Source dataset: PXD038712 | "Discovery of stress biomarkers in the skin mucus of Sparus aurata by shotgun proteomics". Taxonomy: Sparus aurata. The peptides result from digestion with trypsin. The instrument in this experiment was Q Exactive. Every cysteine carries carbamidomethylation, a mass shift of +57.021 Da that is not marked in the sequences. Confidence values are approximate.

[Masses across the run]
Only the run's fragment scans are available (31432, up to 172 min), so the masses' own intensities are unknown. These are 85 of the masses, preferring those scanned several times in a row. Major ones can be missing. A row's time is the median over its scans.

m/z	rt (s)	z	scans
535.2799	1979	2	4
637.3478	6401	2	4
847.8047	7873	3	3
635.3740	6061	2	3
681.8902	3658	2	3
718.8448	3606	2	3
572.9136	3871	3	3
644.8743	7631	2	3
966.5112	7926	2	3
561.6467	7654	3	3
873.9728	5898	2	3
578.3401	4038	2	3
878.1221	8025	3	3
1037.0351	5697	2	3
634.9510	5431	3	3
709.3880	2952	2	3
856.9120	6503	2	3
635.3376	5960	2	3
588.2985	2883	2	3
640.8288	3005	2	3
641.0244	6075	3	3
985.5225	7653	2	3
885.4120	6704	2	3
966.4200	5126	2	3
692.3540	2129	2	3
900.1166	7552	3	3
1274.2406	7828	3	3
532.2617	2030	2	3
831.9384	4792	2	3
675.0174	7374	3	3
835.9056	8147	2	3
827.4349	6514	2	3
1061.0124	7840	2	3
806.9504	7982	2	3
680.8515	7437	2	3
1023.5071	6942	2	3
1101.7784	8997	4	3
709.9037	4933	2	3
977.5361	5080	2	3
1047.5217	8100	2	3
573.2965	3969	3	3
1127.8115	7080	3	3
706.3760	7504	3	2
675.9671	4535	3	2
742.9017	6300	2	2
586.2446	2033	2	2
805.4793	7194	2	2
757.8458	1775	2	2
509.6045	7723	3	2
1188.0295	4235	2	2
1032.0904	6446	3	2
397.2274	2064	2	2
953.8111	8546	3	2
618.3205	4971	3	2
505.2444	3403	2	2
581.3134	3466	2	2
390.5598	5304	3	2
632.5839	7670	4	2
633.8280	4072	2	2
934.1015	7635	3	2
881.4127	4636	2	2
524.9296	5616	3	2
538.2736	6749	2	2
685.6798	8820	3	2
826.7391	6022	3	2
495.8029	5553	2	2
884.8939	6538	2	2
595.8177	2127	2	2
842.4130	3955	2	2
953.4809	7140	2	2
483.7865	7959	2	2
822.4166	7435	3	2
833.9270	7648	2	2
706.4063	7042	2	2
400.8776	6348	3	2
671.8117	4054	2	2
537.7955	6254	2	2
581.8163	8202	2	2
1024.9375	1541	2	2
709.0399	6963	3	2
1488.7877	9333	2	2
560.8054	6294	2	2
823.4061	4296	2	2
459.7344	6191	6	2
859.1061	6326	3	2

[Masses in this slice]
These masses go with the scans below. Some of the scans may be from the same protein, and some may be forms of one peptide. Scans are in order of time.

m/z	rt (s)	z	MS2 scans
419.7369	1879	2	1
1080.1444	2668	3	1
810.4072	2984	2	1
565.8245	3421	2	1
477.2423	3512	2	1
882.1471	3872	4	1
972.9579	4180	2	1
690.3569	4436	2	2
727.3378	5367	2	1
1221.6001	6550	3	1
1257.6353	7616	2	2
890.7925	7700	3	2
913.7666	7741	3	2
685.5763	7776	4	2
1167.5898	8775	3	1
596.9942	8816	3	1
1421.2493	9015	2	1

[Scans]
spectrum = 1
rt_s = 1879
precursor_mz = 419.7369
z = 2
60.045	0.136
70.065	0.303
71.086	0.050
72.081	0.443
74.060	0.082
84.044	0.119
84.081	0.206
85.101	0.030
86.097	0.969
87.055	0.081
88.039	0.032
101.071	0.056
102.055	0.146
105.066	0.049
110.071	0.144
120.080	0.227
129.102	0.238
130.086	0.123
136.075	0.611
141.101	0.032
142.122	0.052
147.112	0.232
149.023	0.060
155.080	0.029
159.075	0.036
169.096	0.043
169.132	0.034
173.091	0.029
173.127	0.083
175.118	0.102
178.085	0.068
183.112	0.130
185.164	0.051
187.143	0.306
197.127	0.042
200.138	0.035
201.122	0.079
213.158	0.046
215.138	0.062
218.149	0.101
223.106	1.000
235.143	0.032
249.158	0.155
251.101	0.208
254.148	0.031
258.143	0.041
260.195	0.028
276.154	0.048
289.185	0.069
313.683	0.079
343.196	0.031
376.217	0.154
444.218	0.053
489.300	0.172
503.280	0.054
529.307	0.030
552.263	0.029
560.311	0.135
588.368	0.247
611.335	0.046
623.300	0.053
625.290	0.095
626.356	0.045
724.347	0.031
Annotated peaks:
mz,ion
147.112,y1 +K
218.149,y2 +A
289.185,y3 +A
376.217,y4 +S
489.300,y5 +L
588.368,y6 +V
251.101,b2 +SY
129.102,y1-H2O
130.086,y1-NH3
200.138,y2-H2O
201.122,y2-NH3
60.045,a1
223.106,a2
159.075,internal SA
185.164,internal VL-CO
213.158,internal VL
343.196,internal LSAA
72.081,imm(V)
84.081,imm(K-NH3)
86.097,imm(L/I)
136.075,imm(Y)
Candidates, best first:
  SYVLSAAK: 0.99
Source protein: Zinc finger protein 185 with LIM domain (znf185, A0A671VRK1)

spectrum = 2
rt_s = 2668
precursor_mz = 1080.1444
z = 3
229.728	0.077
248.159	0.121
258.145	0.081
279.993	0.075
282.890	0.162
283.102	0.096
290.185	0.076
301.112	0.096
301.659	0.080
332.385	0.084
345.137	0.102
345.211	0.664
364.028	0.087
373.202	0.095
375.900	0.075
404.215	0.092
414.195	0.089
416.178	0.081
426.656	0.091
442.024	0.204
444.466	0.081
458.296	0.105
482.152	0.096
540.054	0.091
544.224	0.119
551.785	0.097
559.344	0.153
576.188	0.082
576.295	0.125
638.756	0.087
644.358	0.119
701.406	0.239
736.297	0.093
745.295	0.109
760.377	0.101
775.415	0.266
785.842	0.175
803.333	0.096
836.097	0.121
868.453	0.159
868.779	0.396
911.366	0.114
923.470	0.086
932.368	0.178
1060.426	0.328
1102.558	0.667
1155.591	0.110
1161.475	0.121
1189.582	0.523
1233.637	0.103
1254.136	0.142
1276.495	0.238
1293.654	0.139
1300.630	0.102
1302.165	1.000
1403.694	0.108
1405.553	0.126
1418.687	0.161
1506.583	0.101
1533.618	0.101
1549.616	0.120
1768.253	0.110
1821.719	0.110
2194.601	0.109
Annotated peaks:
mz,ion
248.159,y2 +TK
345.211,y3 +P
458.296,y4 +L
559.344,y5 +T
775.415,y7 +TD
1102.558,y10 +PTE
551.785,y10(2+)
1189.582,y11 +S
1418.687,y13 +TQ
803.333,b6
932.368,b7 +E
1060.426,b8 +Q
1161.475,b9 +T
1276.495,b10 +D
638.756,b10(2+)
1405.553,b11 +E
1506.583,b12 +T
1300.630,y12-NH3
745.295,b12-NH3(2+)
345.137,internal QTD
414.195,internal TQSP
416.178,internal ETAN
544.224,internal PTETD
Candidates, best first:
  MQREEEEQTDETANETQSPTETDTLPTK: 0.99
Source protein: Zinc finger protein 185 with LIM domain (znf185, A0A671VRK1)

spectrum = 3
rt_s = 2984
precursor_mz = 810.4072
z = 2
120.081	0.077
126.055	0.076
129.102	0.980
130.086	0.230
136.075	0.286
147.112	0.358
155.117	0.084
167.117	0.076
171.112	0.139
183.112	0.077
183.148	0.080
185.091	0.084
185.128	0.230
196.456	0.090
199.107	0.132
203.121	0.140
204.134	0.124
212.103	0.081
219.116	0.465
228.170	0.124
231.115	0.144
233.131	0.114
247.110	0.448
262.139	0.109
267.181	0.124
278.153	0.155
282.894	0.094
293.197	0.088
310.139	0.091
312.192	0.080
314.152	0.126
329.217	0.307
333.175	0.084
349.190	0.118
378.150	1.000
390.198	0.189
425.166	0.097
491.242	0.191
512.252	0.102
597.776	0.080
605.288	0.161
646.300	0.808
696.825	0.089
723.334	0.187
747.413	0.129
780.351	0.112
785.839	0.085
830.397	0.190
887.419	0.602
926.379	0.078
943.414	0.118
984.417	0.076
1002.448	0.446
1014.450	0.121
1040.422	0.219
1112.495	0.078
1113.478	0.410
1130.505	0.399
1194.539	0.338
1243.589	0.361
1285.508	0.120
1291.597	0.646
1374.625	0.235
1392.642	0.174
Annotated peaks:
mz,ion
147.112,y1 +K
278.153,y2 +M
349.190,y3 +A
512.252,y4 +Y
1194.539,y10
597.776,y10(2+)
1291.597,y11 +P
646.300,y11(2+)
1392.642,y12 +T
696.825,y12(2+)
228.170,b2 +KV
329.217,b3 +T
129.102,y1-H2O
130.086,y1-NH3
1374.625,y12-H2O
312.192,b3-NH3
310.139,internal PPD
425.166,internal PPDD
136.075,imm(Y)
Candidates, best first:
  KVTPPDDNQLYAMK: 0.99
Source protein: Ribosomal protein S6 kinase (RPS6KA1, A0A671VA79)

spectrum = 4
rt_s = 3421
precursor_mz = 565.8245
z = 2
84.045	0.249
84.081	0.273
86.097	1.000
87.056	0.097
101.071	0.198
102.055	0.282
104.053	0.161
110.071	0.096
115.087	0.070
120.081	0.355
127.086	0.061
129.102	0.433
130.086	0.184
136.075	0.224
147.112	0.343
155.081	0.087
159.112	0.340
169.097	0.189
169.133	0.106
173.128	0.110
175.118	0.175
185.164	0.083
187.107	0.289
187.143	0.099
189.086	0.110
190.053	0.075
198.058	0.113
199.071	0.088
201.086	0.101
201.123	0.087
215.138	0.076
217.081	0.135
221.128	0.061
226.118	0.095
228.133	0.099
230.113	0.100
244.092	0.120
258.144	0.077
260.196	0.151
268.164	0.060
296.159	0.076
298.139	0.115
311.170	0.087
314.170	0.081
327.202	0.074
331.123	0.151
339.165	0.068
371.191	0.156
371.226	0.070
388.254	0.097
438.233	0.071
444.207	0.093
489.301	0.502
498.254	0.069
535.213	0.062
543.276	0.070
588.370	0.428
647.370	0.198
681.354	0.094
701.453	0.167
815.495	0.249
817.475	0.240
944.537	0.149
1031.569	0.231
Annotated peaks:
mz,ion
147.112,y1 +K
260.196,y2 +L
388.254,y3 +Q
489.301,y4 +T
588.370,y5 +V
701.453,y6 +L
815.495,y7 +N
944.537,y8 +E
1031.569,y9 +S
187.107,b2 +VS
543.276,b5 +ENL
129.102,y1-H2O
130.086,y1-NH3
371.226,y3-NH3
169.097,b2-H2O
298.139,b3-H2O
159.112,a2
173.128,internal VT-CO
189.086,internal SE-CO
199.071,internal SE-H2O
201.123,internal VT
217.081,internal SE
228.133,internal NL
230.113,internal TQ
244.092,internal EN
327.202,internal NLV
331.123,internal SEN
444.207,internal SENL
84.045,imm(E-H2O)
84.081,imm(K-NH3)
86.097,imm(L/I)
87.056,imm(N)
101.071,imm(Q)
102.055,imm(E)
Candidates, best first:
  VSENLVTQLK: 0.99
Source protein: Interleukin enhancer binding factor 3b (ILF3, A0A671Y3T2)

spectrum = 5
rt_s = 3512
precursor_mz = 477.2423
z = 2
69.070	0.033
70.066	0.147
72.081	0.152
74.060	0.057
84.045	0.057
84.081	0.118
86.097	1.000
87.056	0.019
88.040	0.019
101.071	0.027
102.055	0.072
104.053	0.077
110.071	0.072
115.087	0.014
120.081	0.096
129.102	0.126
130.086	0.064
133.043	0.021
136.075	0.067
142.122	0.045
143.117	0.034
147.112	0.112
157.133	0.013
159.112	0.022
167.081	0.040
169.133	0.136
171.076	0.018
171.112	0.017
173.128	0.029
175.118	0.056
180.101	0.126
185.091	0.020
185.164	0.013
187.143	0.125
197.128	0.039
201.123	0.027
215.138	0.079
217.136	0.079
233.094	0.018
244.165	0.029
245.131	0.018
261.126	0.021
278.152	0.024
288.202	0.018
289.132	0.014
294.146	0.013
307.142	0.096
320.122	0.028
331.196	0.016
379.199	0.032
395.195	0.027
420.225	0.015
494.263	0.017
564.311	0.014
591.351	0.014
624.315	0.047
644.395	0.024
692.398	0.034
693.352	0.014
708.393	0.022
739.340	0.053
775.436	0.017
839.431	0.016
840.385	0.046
Annotated peaks:
mz,ion
147.112,y1 +K
307.142,y2 +C
420.225,y3 +L
624.315,y5 +FG
739.340,y6 +D
840.385,y7 +T
215.138,b2 +LT
129.102,y1-H2O
130.086,y1-NH3
289.132,y2-H2O
197.128,b2-H2O
187.143,a2
143.117,internal GL-CO
171.112,internal GL
320.122,internal DFG
74.060,imm(T)
84.081,imm(K-NH3)
86.097,imm(L/I)
88.040,imm(D)
120.081,imm(F)
133.043,imm(C(cam))
Candidates, best first:
  LTDFGLCK: 0.70
  ITDFGLCK: 0.30
I/L variants: identical fragment masses.
Source protein: Ribosomal protein S6 kinase (RPS6KA1, A0A671VA79)

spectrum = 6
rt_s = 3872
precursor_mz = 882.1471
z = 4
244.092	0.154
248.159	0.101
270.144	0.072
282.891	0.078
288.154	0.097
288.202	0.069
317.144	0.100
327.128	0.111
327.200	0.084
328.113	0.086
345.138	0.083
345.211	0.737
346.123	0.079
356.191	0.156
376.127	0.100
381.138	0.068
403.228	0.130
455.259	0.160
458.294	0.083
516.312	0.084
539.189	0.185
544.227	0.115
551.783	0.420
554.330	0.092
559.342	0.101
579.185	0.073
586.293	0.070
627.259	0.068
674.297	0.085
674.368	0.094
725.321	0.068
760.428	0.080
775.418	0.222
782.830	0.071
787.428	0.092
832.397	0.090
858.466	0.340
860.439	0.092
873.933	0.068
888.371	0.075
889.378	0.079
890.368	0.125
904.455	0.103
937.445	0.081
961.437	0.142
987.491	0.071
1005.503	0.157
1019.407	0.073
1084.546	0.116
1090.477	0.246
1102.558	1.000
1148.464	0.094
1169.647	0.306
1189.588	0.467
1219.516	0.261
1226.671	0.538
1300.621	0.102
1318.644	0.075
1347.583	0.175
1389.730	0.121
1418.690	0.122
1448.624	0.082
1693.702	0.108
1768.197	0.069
Compared with scan 2, the neutral mass is about 287.15 Da heavier. The peaks in common include that scan's y3, y4, y5, y7, y10, y10(2+), y11 and y13. Moved by the same mass: that scan's b6 to 1090.477 (b9 here), b7 to 1219.516 (b10 here), b8 to 1347.583 (b11 here), b9 to 1448.624 (b12 here).
Annotated peaks:
mz,ion
248.159,y2 +TK
345.211,y3 +P
458.294,y4 +L
559.342,y5 +T
674.368,y6 +D
775.418,y7 +T
904.455,y8 +E
1005.503,y9 +T
1102.558,y10 +P
551.783,y10(2+)
1189.588,y11 +S
1418.690,y13 +TQ
288.154,b3 +SLS
832.397,b7
961.437,b8 +E
1090.477,b9 +E
1219.516,b10 +E
1347.583,b11 +Q
674.297,b11(2+)
1448.624,b12 +T
327.200,y3-H2O
987.491,y9-H2O
1084.546,y10-H2O
586.293,y11-H2O(2+)
1300.621,y12-NH3
270.144,b3-H2O
888.371,b15-H2O(2+)
244.092,internal NE
317.144,internal TQS
327.128,internal QTD-H2O
328.113,internal TDE-H2O
345.138,internal QTD
346.123,internal TDE
Candidates, best first:
  SLSMQREEEEQTDETANETQSPTETDTLPTK: 0.99
Source protein: Zinc finger protein 185 with LIM domain (znf185, A0A671VRK1)

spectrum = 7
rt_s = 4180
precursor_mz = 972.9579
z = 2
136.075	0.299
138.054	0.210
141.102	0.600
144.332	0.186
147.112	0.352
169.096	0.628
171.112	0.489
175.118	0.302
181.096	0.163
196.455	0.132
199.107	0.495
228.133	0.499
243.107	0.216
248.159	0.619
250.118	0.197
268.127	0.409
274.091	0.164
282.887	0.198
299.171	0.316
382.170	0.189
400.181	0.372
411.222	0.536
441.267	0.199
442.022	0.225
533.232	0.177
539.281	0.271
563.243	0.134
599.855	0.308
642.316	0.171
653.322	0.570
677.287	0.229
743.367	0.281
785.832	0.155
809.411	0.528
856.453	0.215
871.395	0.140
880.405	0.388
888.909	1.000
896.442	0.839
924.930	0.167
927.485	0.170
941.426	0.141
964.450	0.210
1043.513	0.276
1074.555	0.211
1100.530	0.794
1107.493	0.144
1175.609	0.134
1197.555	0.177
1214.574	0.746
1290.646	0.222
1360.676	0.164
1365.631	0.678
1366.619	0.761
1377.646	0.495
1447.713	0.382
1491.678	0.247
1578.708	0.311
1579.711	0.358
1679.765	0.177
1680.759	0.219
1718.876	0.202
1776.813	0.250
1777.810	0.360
Annotated peaks:
mz,ion
147.112,y1 +K
248.159,y2 +T
411.222,y3 +Y
539.281,y4 +Q
653.322,y5 +N
809.411,y7 +GV
896.442,y8 +S
1043.513,y9 +F
1100.530,y10 +G
1214.574,y11 +N
1377.646,y12 +Y
1491.678,y13 +N
1578.708,y14 +S
1679.765,y15 +T
1776.813,y16 +P
888.909,y16(2+)
169.096,b2 +PA
1197.555,y11-NH3
141.102,a2
171.112,internal PT-CO
181.096,internal PT-H2O
199.107,internal PT
243.107,internal NQ
400.181,internal PTSN
563.243,internal PTSNY
677.287,internal PTSNYN
136.075,imm(Y)
1579.711,y14+i
1680.759,y15+i
1777.810,y16+i
Candidates, best first:
  PAPTSNYNGFSGVNQYTK: 0.98
Source protein: Zinc finger protein 185 with LIM domain (znf185, A0A671VRK1)

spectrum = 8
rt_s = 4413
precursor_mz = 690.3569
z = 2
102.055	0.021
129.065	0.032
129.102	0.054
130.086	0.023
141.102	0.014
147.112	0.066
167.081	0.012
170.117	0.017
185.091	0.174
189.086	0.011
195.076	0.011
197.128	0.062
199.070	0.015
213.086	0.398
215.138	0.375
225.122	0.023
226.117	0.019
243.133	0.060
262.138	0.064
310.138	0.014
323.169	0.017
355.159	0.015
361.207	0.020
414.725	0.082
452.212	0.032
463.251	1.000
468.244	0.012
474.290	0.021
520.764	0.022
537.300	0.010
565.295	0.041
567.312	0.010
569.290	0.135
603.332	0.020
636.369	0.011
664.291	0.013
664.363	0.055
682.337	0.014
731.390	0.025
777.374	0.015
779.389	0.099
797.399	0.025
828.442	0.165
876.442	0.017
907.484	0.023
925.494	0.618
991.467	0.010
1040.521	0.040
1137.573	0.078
Annotated peaks:
mz,ion
147.112,y1 +K
262.138,y2 +D
361.207,y3 +V
474.290,y4 +L
603.332,y5 +E
731.390,y6 +Q
828.442,y7 +P
414.725,y7(2+)
925.494,y8 +P
463.251,y8(2+)
1040.521,y9 +D
520.764,y9(2+)
1137.573,y10 +P
569.290,y10(2+)
243.133,b2 +EI
777.374,b7
129.102,y1-H2O
130.086,y1-NH3
907.484,y8-H2O
225.122,b2-H2O
102.055,a1
215.138,a2
185.091,internal PD-CO
213.086,internal PD
226.117,internal PQ
310.138,internal PDP
323.169,internal PPQ
355.159,internal PQE
452.212,internal PPQE
468.244,internal PQEL
565.295,internal PPQEL
567.312,internal PQELV
664.291,internal PDPPQE
664.363,internal PPQELV
682.337,internal PQELVD
Candidates, best first:
  EIPDPPQELVDK: 0.99
Source protein: Apolipoprotein A-II (apoa2, A0A671WM58)

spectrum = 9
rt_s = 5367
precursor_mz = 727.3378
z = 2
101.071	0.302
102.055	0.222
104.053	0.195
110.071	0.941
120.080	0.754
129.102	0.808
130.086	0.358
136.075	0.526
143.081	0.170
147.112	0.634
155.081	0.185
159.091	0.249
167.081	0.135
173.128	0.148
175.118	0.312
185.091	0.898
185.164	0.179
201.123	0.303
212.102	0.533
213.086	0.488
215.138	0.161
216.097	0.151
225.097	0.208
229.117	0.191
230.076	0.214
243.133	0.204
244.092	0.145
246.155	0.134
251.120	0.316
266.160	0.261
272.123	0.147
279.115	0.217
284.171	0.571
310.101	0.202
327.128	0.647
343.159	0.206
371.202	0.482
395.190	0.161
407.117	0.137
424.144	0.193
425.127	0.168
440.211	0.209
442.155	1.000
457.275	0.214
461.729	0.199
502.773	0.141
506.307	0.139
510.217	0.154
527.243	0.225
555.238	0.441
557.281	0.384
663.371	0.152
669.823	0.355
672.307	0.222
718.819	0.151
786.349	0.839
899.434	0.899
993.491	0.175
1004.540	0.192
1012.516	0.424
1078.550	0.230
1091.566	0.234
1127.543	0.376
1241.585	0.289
Annotated peaks:
mz,ion
147.112,y1 +K
284.171,y2 +H
371.202,y3 +S
557.281,y4 +W
672.307,y5 +D
786.349,y6 +N
899.434,y7 +L
1012.516,y8 +L
1127.543,y9 +D
1241.585,y10 +N
669.823,y11(2+) +P
213.086,b2 +DP
327.128,b3 +N
442.155,b4 +D
555.238,b5 +L
129.102,y1-H2O
130.086,y1-NH3
266.160,y2-H2O
310.101,b3-NH3
424.144,b4-H2O
425.127,b4-NH3
185.091,a2
527.243,a5
718.819,precursor-NH3(2+)
201.123,internal DL-CO
212.102,internal PN
225.097,internal SH
229.117,internal DL
230.076,internal ND
343.159,internal NDL
440.211,internal PNDL
110.071,imm(H)
159.091,imm(W)
Candidates, best first:
  DPNDLLNDWSHK: 0.99
Source protein: 26S proteasome non-ATPase regulatory subunit 12 (PSMD12, A0A2R2YUM9)

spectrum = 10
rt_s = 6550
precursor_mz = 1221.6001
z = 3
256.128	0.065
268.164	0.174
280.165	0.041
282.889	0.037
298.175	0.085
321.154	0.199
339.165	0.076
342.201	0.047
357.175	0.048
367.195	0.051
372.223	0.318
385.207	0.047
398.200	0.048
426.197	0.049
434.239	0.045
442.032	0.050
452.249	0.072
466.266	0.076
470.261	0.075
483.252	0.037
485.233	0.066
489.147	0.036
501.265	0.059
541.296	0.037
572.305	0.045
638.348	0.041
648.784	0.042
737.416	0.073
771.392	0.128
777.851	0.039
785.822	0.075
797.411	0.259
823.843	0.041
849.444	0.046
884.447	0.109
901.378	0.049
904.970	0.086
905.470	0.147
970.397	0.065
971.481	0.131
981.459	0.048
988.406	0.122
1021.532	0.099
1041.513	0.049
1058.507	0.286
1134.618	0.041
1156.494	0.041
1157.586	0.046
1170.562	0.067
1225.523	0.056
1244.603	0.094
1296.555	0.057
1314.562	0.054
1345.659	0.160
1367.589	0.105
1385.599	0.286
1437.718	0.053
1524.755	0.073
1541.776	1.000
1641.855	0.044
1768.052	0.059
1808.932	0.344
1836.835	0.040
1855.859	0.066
Annotated peaks:
mz,ion
372.223,y3 +PQK
501.265,y4 +E
572.305,y5 +A
797.411,y7 +PQ
884.447,y8 +S
971.481,y9 +S
1058.507,y10 +S
1157.586,y11 +V
1244.603,y12 +S
1345.659,y13 +T
1541.776,y15 +PV
771.392,y15(2+)
1808.932,y18 +PAV
904.970,y18(2+)
342.201,b3 +VEI
901.378,b8
988.406,b9 +S
1156.494,b11 +PA
1314.562,b13 +SA
1385.599,b14 +A
483.252,y4-H2O
1524.755,y15-NH3
1437.718,y30-NH3(2+)
970.397,b9-H2O
1225.523,b12-H2O
1296.555,b13-H2O
1367.589,b14-H2O
1836.835,b19-H2O
256.128,internal SPA
268.164,internal PAV
280.165,internal PVT-H2O
298.175,internal PVT
357.175,internal PAST
385.207,internal PVTS
398.200,internal PASAA
426.197,internal PQAE
470.261,internal PASTL
489.147,internal DDEE
905.470,y18(2+)+i
Candidates, best first:
  VEIADDEESPASAAPASTLPAVPVTSVSSSPQAEPQK: 0.99
Source protein: Zinc finger protein 185 with LIM domain (znf185, A0A671VRK1)

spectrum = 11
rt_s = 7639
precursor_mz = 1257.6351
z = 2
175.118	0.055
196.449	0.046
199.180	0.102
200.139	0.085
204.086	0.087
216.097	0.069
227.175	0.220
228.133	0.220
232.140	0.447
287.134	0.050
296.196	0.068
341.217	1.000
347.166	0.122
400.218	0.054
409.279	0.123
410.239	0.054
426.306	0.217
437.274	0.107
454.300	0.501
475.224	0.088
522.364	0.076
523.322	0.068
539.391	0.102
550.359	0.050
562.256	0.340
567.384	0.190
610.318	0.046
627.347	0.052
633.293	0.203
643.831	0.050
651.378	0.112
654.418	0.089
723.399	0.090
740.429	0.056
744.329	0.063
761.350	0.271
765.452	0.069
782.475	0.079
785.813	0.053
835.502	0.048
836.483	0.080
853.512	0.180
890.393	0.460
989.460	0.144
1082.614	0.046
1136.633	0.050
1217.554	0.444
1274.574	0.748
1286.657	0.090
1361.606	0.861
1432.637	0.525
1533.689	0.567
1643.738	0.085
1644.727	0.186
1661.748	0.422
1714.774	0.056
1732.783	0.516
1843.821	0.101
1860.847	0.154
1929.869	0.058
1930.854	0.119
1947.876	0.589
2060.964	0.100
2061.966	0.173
Annotated peaks:
mz,ion
175.118,y1 +R
232.140,y2 +G
347.166,y3 +D
475.224,y4 +Q
562.256,y5 +S
633.293,y6 +A
761.350,y7 +Q
890.393,y8 +E
989.460,y9 +V
1217.554,y11 +PM
1274.574,y12 +G
1361.606,y13 +S
1432.637,y14 +A
1533.689,y15 +T
1661.748,y16 +Q
1732.783,y17 +A
1860.847,y18 +Q
1947.876,y19 +S
2060.964,y20 +L
227.175,b2 +LL
341.217,b3 +N
454.300,b4 +L
567.384,b5 +L
654.418,b6 +S
782.475,b7 +Q
853.512,b8 +A
1082.614,b10 +QT
744.329,y7-NH3
1643.738,y16-H2O
1644.727,y16-NH3
1714.774,y17-H2O
1843.821,y18-NH3
1929.869,y19-H2O
1930.854,y19-NH3
437.274,b4-NH3
550.359,b5-NH3
765.452,b7-NH3
835.502,b8-H2O
836.483,b8-NH3
1136.633,b11-NH3
199.180,a2
426.306,a4
539.391,a5
200.139,internal LN-CO
216.097,internal SQ
228.133,internal LN
287.134,internal SQA
400.218,internal LSQA
2061.966,y20+i
Candidates, best first:
  LLNLLSQAQTASGPMVEQASQDGR: 0.99
Source protein: Apolipoprotein A-II (apoa2, A0A671WM58)

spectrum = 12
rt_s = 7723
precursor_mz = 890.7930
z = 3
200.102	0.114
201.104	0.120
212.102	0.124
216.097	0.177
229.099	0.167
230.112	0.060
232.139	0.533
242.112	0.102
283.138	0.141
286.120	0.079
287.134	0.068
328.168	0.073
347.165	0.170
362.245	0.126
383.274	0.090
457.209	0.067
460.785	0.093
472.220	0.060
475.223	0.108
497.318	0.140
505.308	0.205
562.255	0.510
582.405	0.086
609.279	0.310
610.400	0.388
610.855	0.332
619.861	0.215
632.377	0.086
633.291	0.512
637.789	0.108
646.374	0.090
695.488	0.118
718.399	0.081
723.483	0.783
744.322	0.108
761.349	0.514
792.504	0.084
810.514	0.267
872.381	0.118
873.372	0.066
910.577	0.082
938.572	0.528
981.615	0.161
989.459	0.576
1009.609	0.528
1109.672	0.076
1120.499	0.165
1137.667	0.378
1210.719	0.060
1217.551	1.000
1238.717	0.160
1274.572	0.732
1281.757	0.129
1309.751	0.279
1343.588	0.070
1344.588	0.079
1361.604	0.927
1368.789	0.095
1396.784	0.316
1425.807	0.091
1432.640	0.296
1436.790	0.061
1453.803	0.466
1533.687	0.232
Relative to scan 11, the neutral mass is about 156.10 Da heavier. The peaks in common include scan 11's y6, y7, y9, y11, y12, y13, y14 and y15. Shifted by that mass: scan 11's b2 to 383.274 (b3 here), b3 to 497.318 (b4 here), b4 to 610.400 (b5 here), b5 to 723.483 (b6 here), b6 to 810.514 (b7 here).
Annotated peaks:
mz,ion
232.139,y2 +GR
347.165,y3 +D
475.223,y4 +Q
562.255,y5 +S
633.291,y6 +A
761.349,y7 +Q
989.459,y9 +VE
1120.499,y10 +M
1217.551,y11 +P
609.279,y11(2+)
1274.572,y12 +G
637.789,y12(2+)
1361.604,y13 +S
1432.640,y14 +A
1533.687,y15 +T
383.274,b3 +RLL
497.318,b4 +N
610.400,b5 +L
723.483,b6 +L
362.245,b6(2+)
810.514,b7 +S
938.572,b8 +Q
1009.609,b9 +A
505.308,b9(2+)
1137.667,b10 +Q
1238.717,b11 +T
619.861,b11(2+)
1309.751,b12 +A
1396.784,b13 +S
1453.803,b14 +G
457.209,y4-H2O
744.322,y7-NH3
872.381,y8-H2O
873.372,y8-NH3
1343.588,y13-H2O
1344.588,y13-NH3
792.504,b7-H2O
460.785,b8-H2O(2+)
610.855,b11-H2O(2+)
646.374,b12-H2O(2+)
718.399,b14-H2O(2+)
582.405,a5
695.488,a6
910.577,a8
981.615,a9
1109.672,a10
1210.719,a11
1281.757,a12
1368.789,a13
1425.807,a14
200.102,internal QA
201.104,internal PM-CO
212.102,internal QT-H2O
216.097,internal SQ
229.099,internal PM
230.112,internal QT
242.112,internal SGP
286.120,internal GPM
287.134,internal SQA
328.168,internal PMV
Candidates, best first:
  RLLNLLSQAQTASGPMVEQASQDGR: 0.99
Source protein: Apolipoprotein A-II (apoa2, A0A671WM58)

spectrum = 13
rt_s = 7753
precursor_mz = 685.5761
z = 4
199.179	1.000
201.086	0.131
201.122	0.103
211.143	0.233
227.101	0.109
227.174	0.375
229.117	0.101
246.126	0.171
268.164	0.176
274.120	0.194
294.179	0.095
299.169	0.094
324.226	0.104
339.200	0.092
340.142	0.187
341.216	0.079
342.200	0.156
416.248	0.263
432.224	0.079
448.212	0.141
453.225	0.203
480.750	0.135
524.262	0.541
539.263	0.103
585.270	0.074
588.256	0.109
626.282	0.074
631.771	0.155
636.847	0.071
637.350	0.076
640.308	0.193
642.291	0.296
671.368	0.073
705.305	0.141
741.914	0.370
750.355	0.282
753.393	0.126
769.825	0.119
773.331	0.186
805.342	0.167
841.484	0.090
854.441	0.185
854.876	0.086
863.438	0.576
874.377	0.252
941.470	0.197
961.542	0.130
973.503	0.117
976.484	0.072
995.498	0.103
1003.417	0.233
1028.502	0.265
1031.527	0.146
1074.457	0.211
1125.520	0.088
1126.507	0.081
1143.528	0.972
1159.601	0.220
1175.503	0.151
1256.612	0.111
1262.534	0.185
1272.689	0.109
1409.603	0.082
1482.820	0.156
Annotated peaks:
mz,ion
448.212,y4
585.270,y5 +H
642.291,y6 +G
773.331,y7 +M
874.377,y8 +T
1003.417,y9 +E
1074.457,y10 +A
1175.503,y11 +T
588.256,y11(2+)
1262.534,y12 +S
631.771,y12(2+)
1409.603,y13 +F
705.305,y13(2+)
769.825,y14(2+) +E
805.342,y15(2+) +A
854.876,y16(2+) +V
626.282,y18(3+) +PA
340.142,b3 +MAH
453.225,b4 +L
524.262,b5 +A
750.355,b7 +PE
863.438,b8 +L
432.224,b8(2+)
480.750,b9(2+) +P
1031.527,b10 +A
268.164,internal PAV
339.200,internal PAVA
Candidates, best first:
  MAHLAPELPAVAEFSTAETMGHSADR: 0.99
Source protein: Trifunctional enzyme subunit beta, mitochondrial (HADHB, A0A671VLM2)

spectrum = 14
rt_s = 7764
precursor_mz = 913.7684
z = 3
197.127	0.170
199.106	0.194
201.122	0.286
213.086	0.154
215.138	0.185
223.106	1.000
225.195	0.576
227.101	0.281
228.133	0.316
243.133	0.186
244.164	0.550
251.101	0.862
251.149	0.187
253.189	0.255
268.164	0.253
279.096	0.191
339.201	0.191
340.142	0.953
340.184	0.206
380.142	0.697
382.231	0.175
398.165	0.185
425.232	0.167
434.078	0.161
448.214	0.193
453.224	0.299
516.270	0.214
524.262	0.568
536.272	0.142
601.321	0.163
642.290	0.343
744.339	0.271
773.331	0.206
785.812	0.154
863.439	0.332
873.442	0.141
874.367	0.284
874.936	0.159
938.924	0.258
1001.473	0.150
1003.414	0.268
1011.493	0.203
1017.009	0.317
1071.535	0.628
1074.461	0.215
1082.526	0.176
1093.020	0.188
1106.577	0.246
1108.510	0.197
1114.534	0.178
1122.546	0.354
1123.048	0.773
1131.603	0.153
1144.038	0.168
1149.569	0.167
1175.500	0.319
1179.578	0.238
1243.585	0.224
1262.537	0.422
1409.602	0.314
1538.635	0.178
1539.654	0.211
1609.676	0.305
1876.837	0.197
Same neutral mass as scan 13, in a different charge state and at about the same time. The peaks in common include scan 13's y6, y7, y8, y9, y10, y11, y12 and y13.
Annotated peaks:
mz,ion
448.214,y4
642.290,y6 +GH
773.331,y7 +M
874.367,y8 +T
1003.414,y9 +E
1074.461,y10 +A
1175.500,y11 +T
1262.537,y12 +S
1409.602,y13 +F
1538.635,y14 +E
1609.676,y15 +A
1876.837,y18 +PAV
938.924,y18(2+)
1108.510,y21(2+) +PEL
1144.038,y22(2+) +A
340.142,b3 +MAH
453.224,b4 +L
524.262,b5 +A
863.439,b8 +PEL
516.270,b10(2+) +PA
601.321,b12(2+) +VA
425.232,a4
268.164,internal PAV
339.201,internal PAVA
340.184,internal PEL
Candidates, best first:
  MAHLAPELPAVAEFSTAETMGHSADR: 0.99
Source protein: Trifunctional enzyme subunit beta, mitochondrial (HADHB, A0A671VLM2)

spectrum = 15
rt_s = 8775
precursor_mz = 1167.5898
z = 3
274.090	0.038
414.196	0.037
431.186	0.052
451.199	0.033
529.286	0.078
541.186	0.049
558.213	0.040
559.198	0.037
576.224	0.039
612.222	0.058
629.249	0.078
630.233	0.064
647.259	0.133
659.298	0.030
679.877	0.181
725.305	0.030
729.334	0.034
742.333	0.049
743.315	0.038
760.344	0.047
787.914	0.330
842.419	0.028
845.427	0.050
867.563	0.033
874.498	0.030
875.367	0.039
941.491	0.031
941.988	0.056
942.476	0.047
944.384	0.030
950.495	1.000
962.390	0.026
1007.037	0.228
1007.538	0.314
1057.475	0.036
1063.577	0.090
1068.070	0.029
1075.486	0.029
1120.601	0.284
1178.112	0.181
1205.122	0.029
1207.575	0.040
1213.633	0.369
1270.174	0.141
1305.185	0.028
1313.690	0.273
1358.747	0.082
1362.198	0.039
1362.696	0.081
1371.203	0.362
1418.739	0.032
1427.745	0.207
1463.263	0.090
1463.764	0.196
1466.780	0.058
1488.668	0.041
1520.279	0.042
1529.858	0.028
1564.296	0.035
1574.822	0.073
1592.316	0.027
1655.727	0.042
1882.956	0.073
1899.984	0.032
Annotated peaks:
mz,ion
529.286,y4
1358.747,y12
679.877,y12(2+)
1574.822,y14 +TD
787.914,y14(2+)
845.427,y15(2+) +D
1899.984,y17 +PI
950.495,y17(2+)
1007.037,y18(2+) +I
1063.577,y19(2+) +I
1120.601,y20(2+) +N
1178.112,y21(2+) +D
1213.633,y22(2+) +A
1270.174,y23(2+) +L
1313.690,y24(2+) +S
1371.203,y25(2+) +D
1427.745,y26(2+) +L
1463.263,y27(2+) +A
1520.279,y28(2+) +N
1592.316,y30(2+) +GS
576.224,b6
647.259,b7 +A
760.344,b8 +L
875.367,b9 +D
1075.486,b11 +SL
1488.668,b15
1882.956,y17-NH3
941.491,y17-H2O(2+)
941.988,y17-NH3(2+)
1205.122,y22-NH3(2+)
1305.185,y24-NH3(2+)
1362.198,y25-H2O(2+)
1362.696,y25-NH3(2+)
1418.739,y26-H2O(2+)
558.213,b6-H2O
559.198,b6-NH3
629.249,b7-H2O
630.233,b7-NH3
742.333,b8-H2O
743.315,b8-NH3
944.384,b10-H2O
1057.475,b11-H2O
414.196,internal NALD
1007.538,y18(2+)+i
1463.764,y27(2+)+i
Candidates, best first:
  TDTGSNALDSLADNIIPIDTDATSLSTLRPWAR: 0.99
Source protein: Zinc finger protein 185 with LIM domain (znf185, A0A671VRK1)

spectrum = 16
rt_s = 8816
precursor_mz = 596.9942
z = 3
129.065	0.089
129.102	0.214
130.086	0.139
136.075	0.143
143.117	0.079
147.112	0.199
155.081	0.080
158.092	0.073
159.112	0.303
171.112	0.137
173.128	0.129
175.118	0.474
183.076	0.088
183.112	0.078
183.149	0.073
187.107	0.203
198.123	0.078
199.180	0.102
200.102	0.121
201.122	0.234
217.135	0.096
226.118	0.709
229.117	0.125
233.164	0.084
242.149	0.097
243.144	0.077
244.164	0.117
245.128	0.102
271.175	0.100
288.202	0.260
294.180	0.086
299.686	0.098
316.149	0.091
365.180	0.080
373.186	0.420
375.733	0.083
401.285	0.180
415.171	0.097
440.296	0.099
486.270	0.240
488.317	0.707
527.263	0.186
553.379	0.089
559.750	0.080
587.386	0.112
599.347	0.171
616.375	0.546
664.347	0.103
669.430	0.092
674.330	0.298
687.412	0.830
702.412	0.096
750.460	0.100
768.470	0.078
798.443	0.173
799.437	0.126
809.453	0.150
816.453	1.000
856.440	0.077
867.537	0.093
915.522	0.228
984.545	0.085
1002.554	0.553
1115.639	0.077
Annotated peaks:
mz,ion
175.118,y1 +R
288.202,y2 +L
401.285,y3 +L
488.317,y4 +S
616.375,y5 +Q
687.412,y6 +A
816.453,y7 +E
915.522,y8 +V
1002.554,y9 +S
1115.639,y10 +L
171.112,b2 +LG
527.263,b5 +MPQ
674.330,b6 +F
158.092,y1-NH3
271.175,y2-NH3
599.347,y5-NH3
299.686,y5-H2O(2+)
798.443,y7-H2O
984.545,y9-H2O
856.440,b8-H2O
143.117,a2
159.112,internal SV-CO
173.128,internal LS-CO
183.112,internal LS-H2O
187.107,internal SV
198.123,internal PQ-CO
200.102,internal AQ
201.122,internal LS
226.118,internal PQ
229.117,internal VE
316.149,internal SVE
373.186,internal PQF
486.270,internal PQFL
Candidates, best first:
  LGMPQFLSVEAQSLLR: 0.99
Source protein: Ribosomal protein S6 kinase (RPS6KA1, A0A671VA79)

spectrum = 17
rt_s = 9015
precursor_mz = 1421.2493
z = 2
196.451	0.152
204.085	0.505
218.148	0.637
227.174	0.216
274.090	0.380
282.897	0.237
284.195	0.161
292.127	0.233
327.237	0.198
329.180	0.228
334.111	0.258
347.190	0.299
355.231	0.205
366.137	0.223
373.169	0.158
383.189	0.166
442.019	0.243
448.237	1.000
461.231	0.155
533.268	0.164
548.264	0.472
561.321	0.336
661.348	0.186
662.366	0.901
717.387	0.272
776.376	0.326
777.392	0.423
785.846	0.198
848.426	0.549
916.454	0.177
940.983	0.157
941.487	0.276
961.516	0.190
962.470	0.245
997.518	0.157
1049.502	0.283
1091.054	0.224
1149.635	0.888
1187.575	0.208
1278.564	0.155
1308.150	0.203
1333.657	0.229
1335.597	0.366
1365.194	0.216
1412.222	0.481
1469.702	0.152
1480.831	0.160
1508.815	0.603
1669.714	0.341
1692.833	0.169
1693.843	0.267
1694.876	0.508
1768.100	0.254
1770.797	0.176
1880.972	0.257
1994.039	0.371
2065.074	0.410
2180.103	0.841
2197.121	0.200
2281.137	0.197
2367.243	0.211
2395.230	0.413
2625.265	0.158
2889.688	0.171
Annotated peaks:
mz,ion
218.148,y2 +AK
347.190,y3 +E
448.237,y4 +T
561.321,y5 +I
662.366,y6 +T
777.392,y7 +D
848.426,y8 +A
961.516,y9 +L
1333.657,y12 +GEW
1692.833,y15 +PYV
1308.150,y23(2+)
227.174,b2 +LL
284.195,b3 +G
355.231,b4 +A
717.387,b7 +YQA
1149.635,b10 +YLR
1508.815,b13 +PYV
1694.876,b15 +GE
940.983,b16(2+) +W
1994.039,b17 +L
997.518,b17(2+)
2065.074,b18 +A
2180.103,b19 +D
2281.137,b20 +T
329.180,y3-H2O
916.454,y16-NH3(2+)
327.237,a4
1412.222,precursor-H2O(2+)
292.127,internal YQ
941.487,b16(2+)+i
1693.843,y15+i
Candidates, best first:
  LLGAYQAYLRPYVGEWLADTITEAK: 0.99
Source protein: Apolipoprotein A-II (apoa2, A0A671WM58)

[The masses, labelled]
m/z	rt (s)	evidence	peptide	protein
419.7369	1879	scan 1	SYVLSAAK	znf185
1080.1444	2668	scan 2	MQREEEEQTDETANETQSPTETDTLPTK	znf185
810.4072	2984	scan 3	KVTPPDDNQLYAMK	RPS6KA1
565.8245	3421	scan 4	VSENLVTQLK	ILF3
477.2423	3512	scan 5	LTDFGLCK (I or L uncertain)	RPS6KA1
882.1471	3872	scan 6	SLSMQREEEEQTDETANETQSPTETDTLPTK	znf185
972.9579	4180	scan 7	PAPTSNYNGFSGVNQYTK	znf185
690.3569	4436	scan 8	EIPDPPQELVDK	apoa2
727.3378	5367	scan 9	DPNDLLNDWSHK	PSMD12
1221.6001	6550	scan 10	VEIADDEESPASAAPASTLPAVPVTSVSSSPQAEPQK	znf185
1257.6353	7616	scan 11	LLNLLSQAQTASGPMVEQASQDGR	apoa2
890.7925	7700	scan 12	RLLNLLSQAQTASGPMVEQASQDGR	apoa2
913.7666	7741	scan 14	MAHLAPELPAVAEFSTAETMGHSADR	HADHB
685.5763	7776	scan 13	MAHLAPELPAVAEFSTAETMGHSADR	HADHB
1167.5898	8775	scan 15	TDTGSNALDSLADNIIPIDTDATSLSTLRPWAR	znf185
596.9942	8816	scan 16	LGMPQFLSVEAQSLLR	RPS6KA1
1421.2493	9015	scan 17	LLGAYQAYLRPYVGEWLADTITEAK	apoa2

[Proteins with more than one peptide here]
- Scans 1, 2, 6, 7, 10 and 15: 6 peptides of Zinc finger protein 185 with LIM domain (znf185, A0A671VRK1). These scans cover residues 95-112, 162-169, 188-224, 763-793 and 869-901 of its 1139 residues.
- Scans 3, 5 and 16: 3 peptides of Ribosomal protein S6 kinase (RPS6KA1, A0A671VA79). These scans cover residues 109-122, 231-238 and 307-322 of its 763 residues.
- Scans 8, 11, 12 and 17: 4 peptides of Apolipoprotein A-II (apoa2, A0A671WM58). These scans cover residues 54-65, 76-100 and 142-166 of its 176 residues.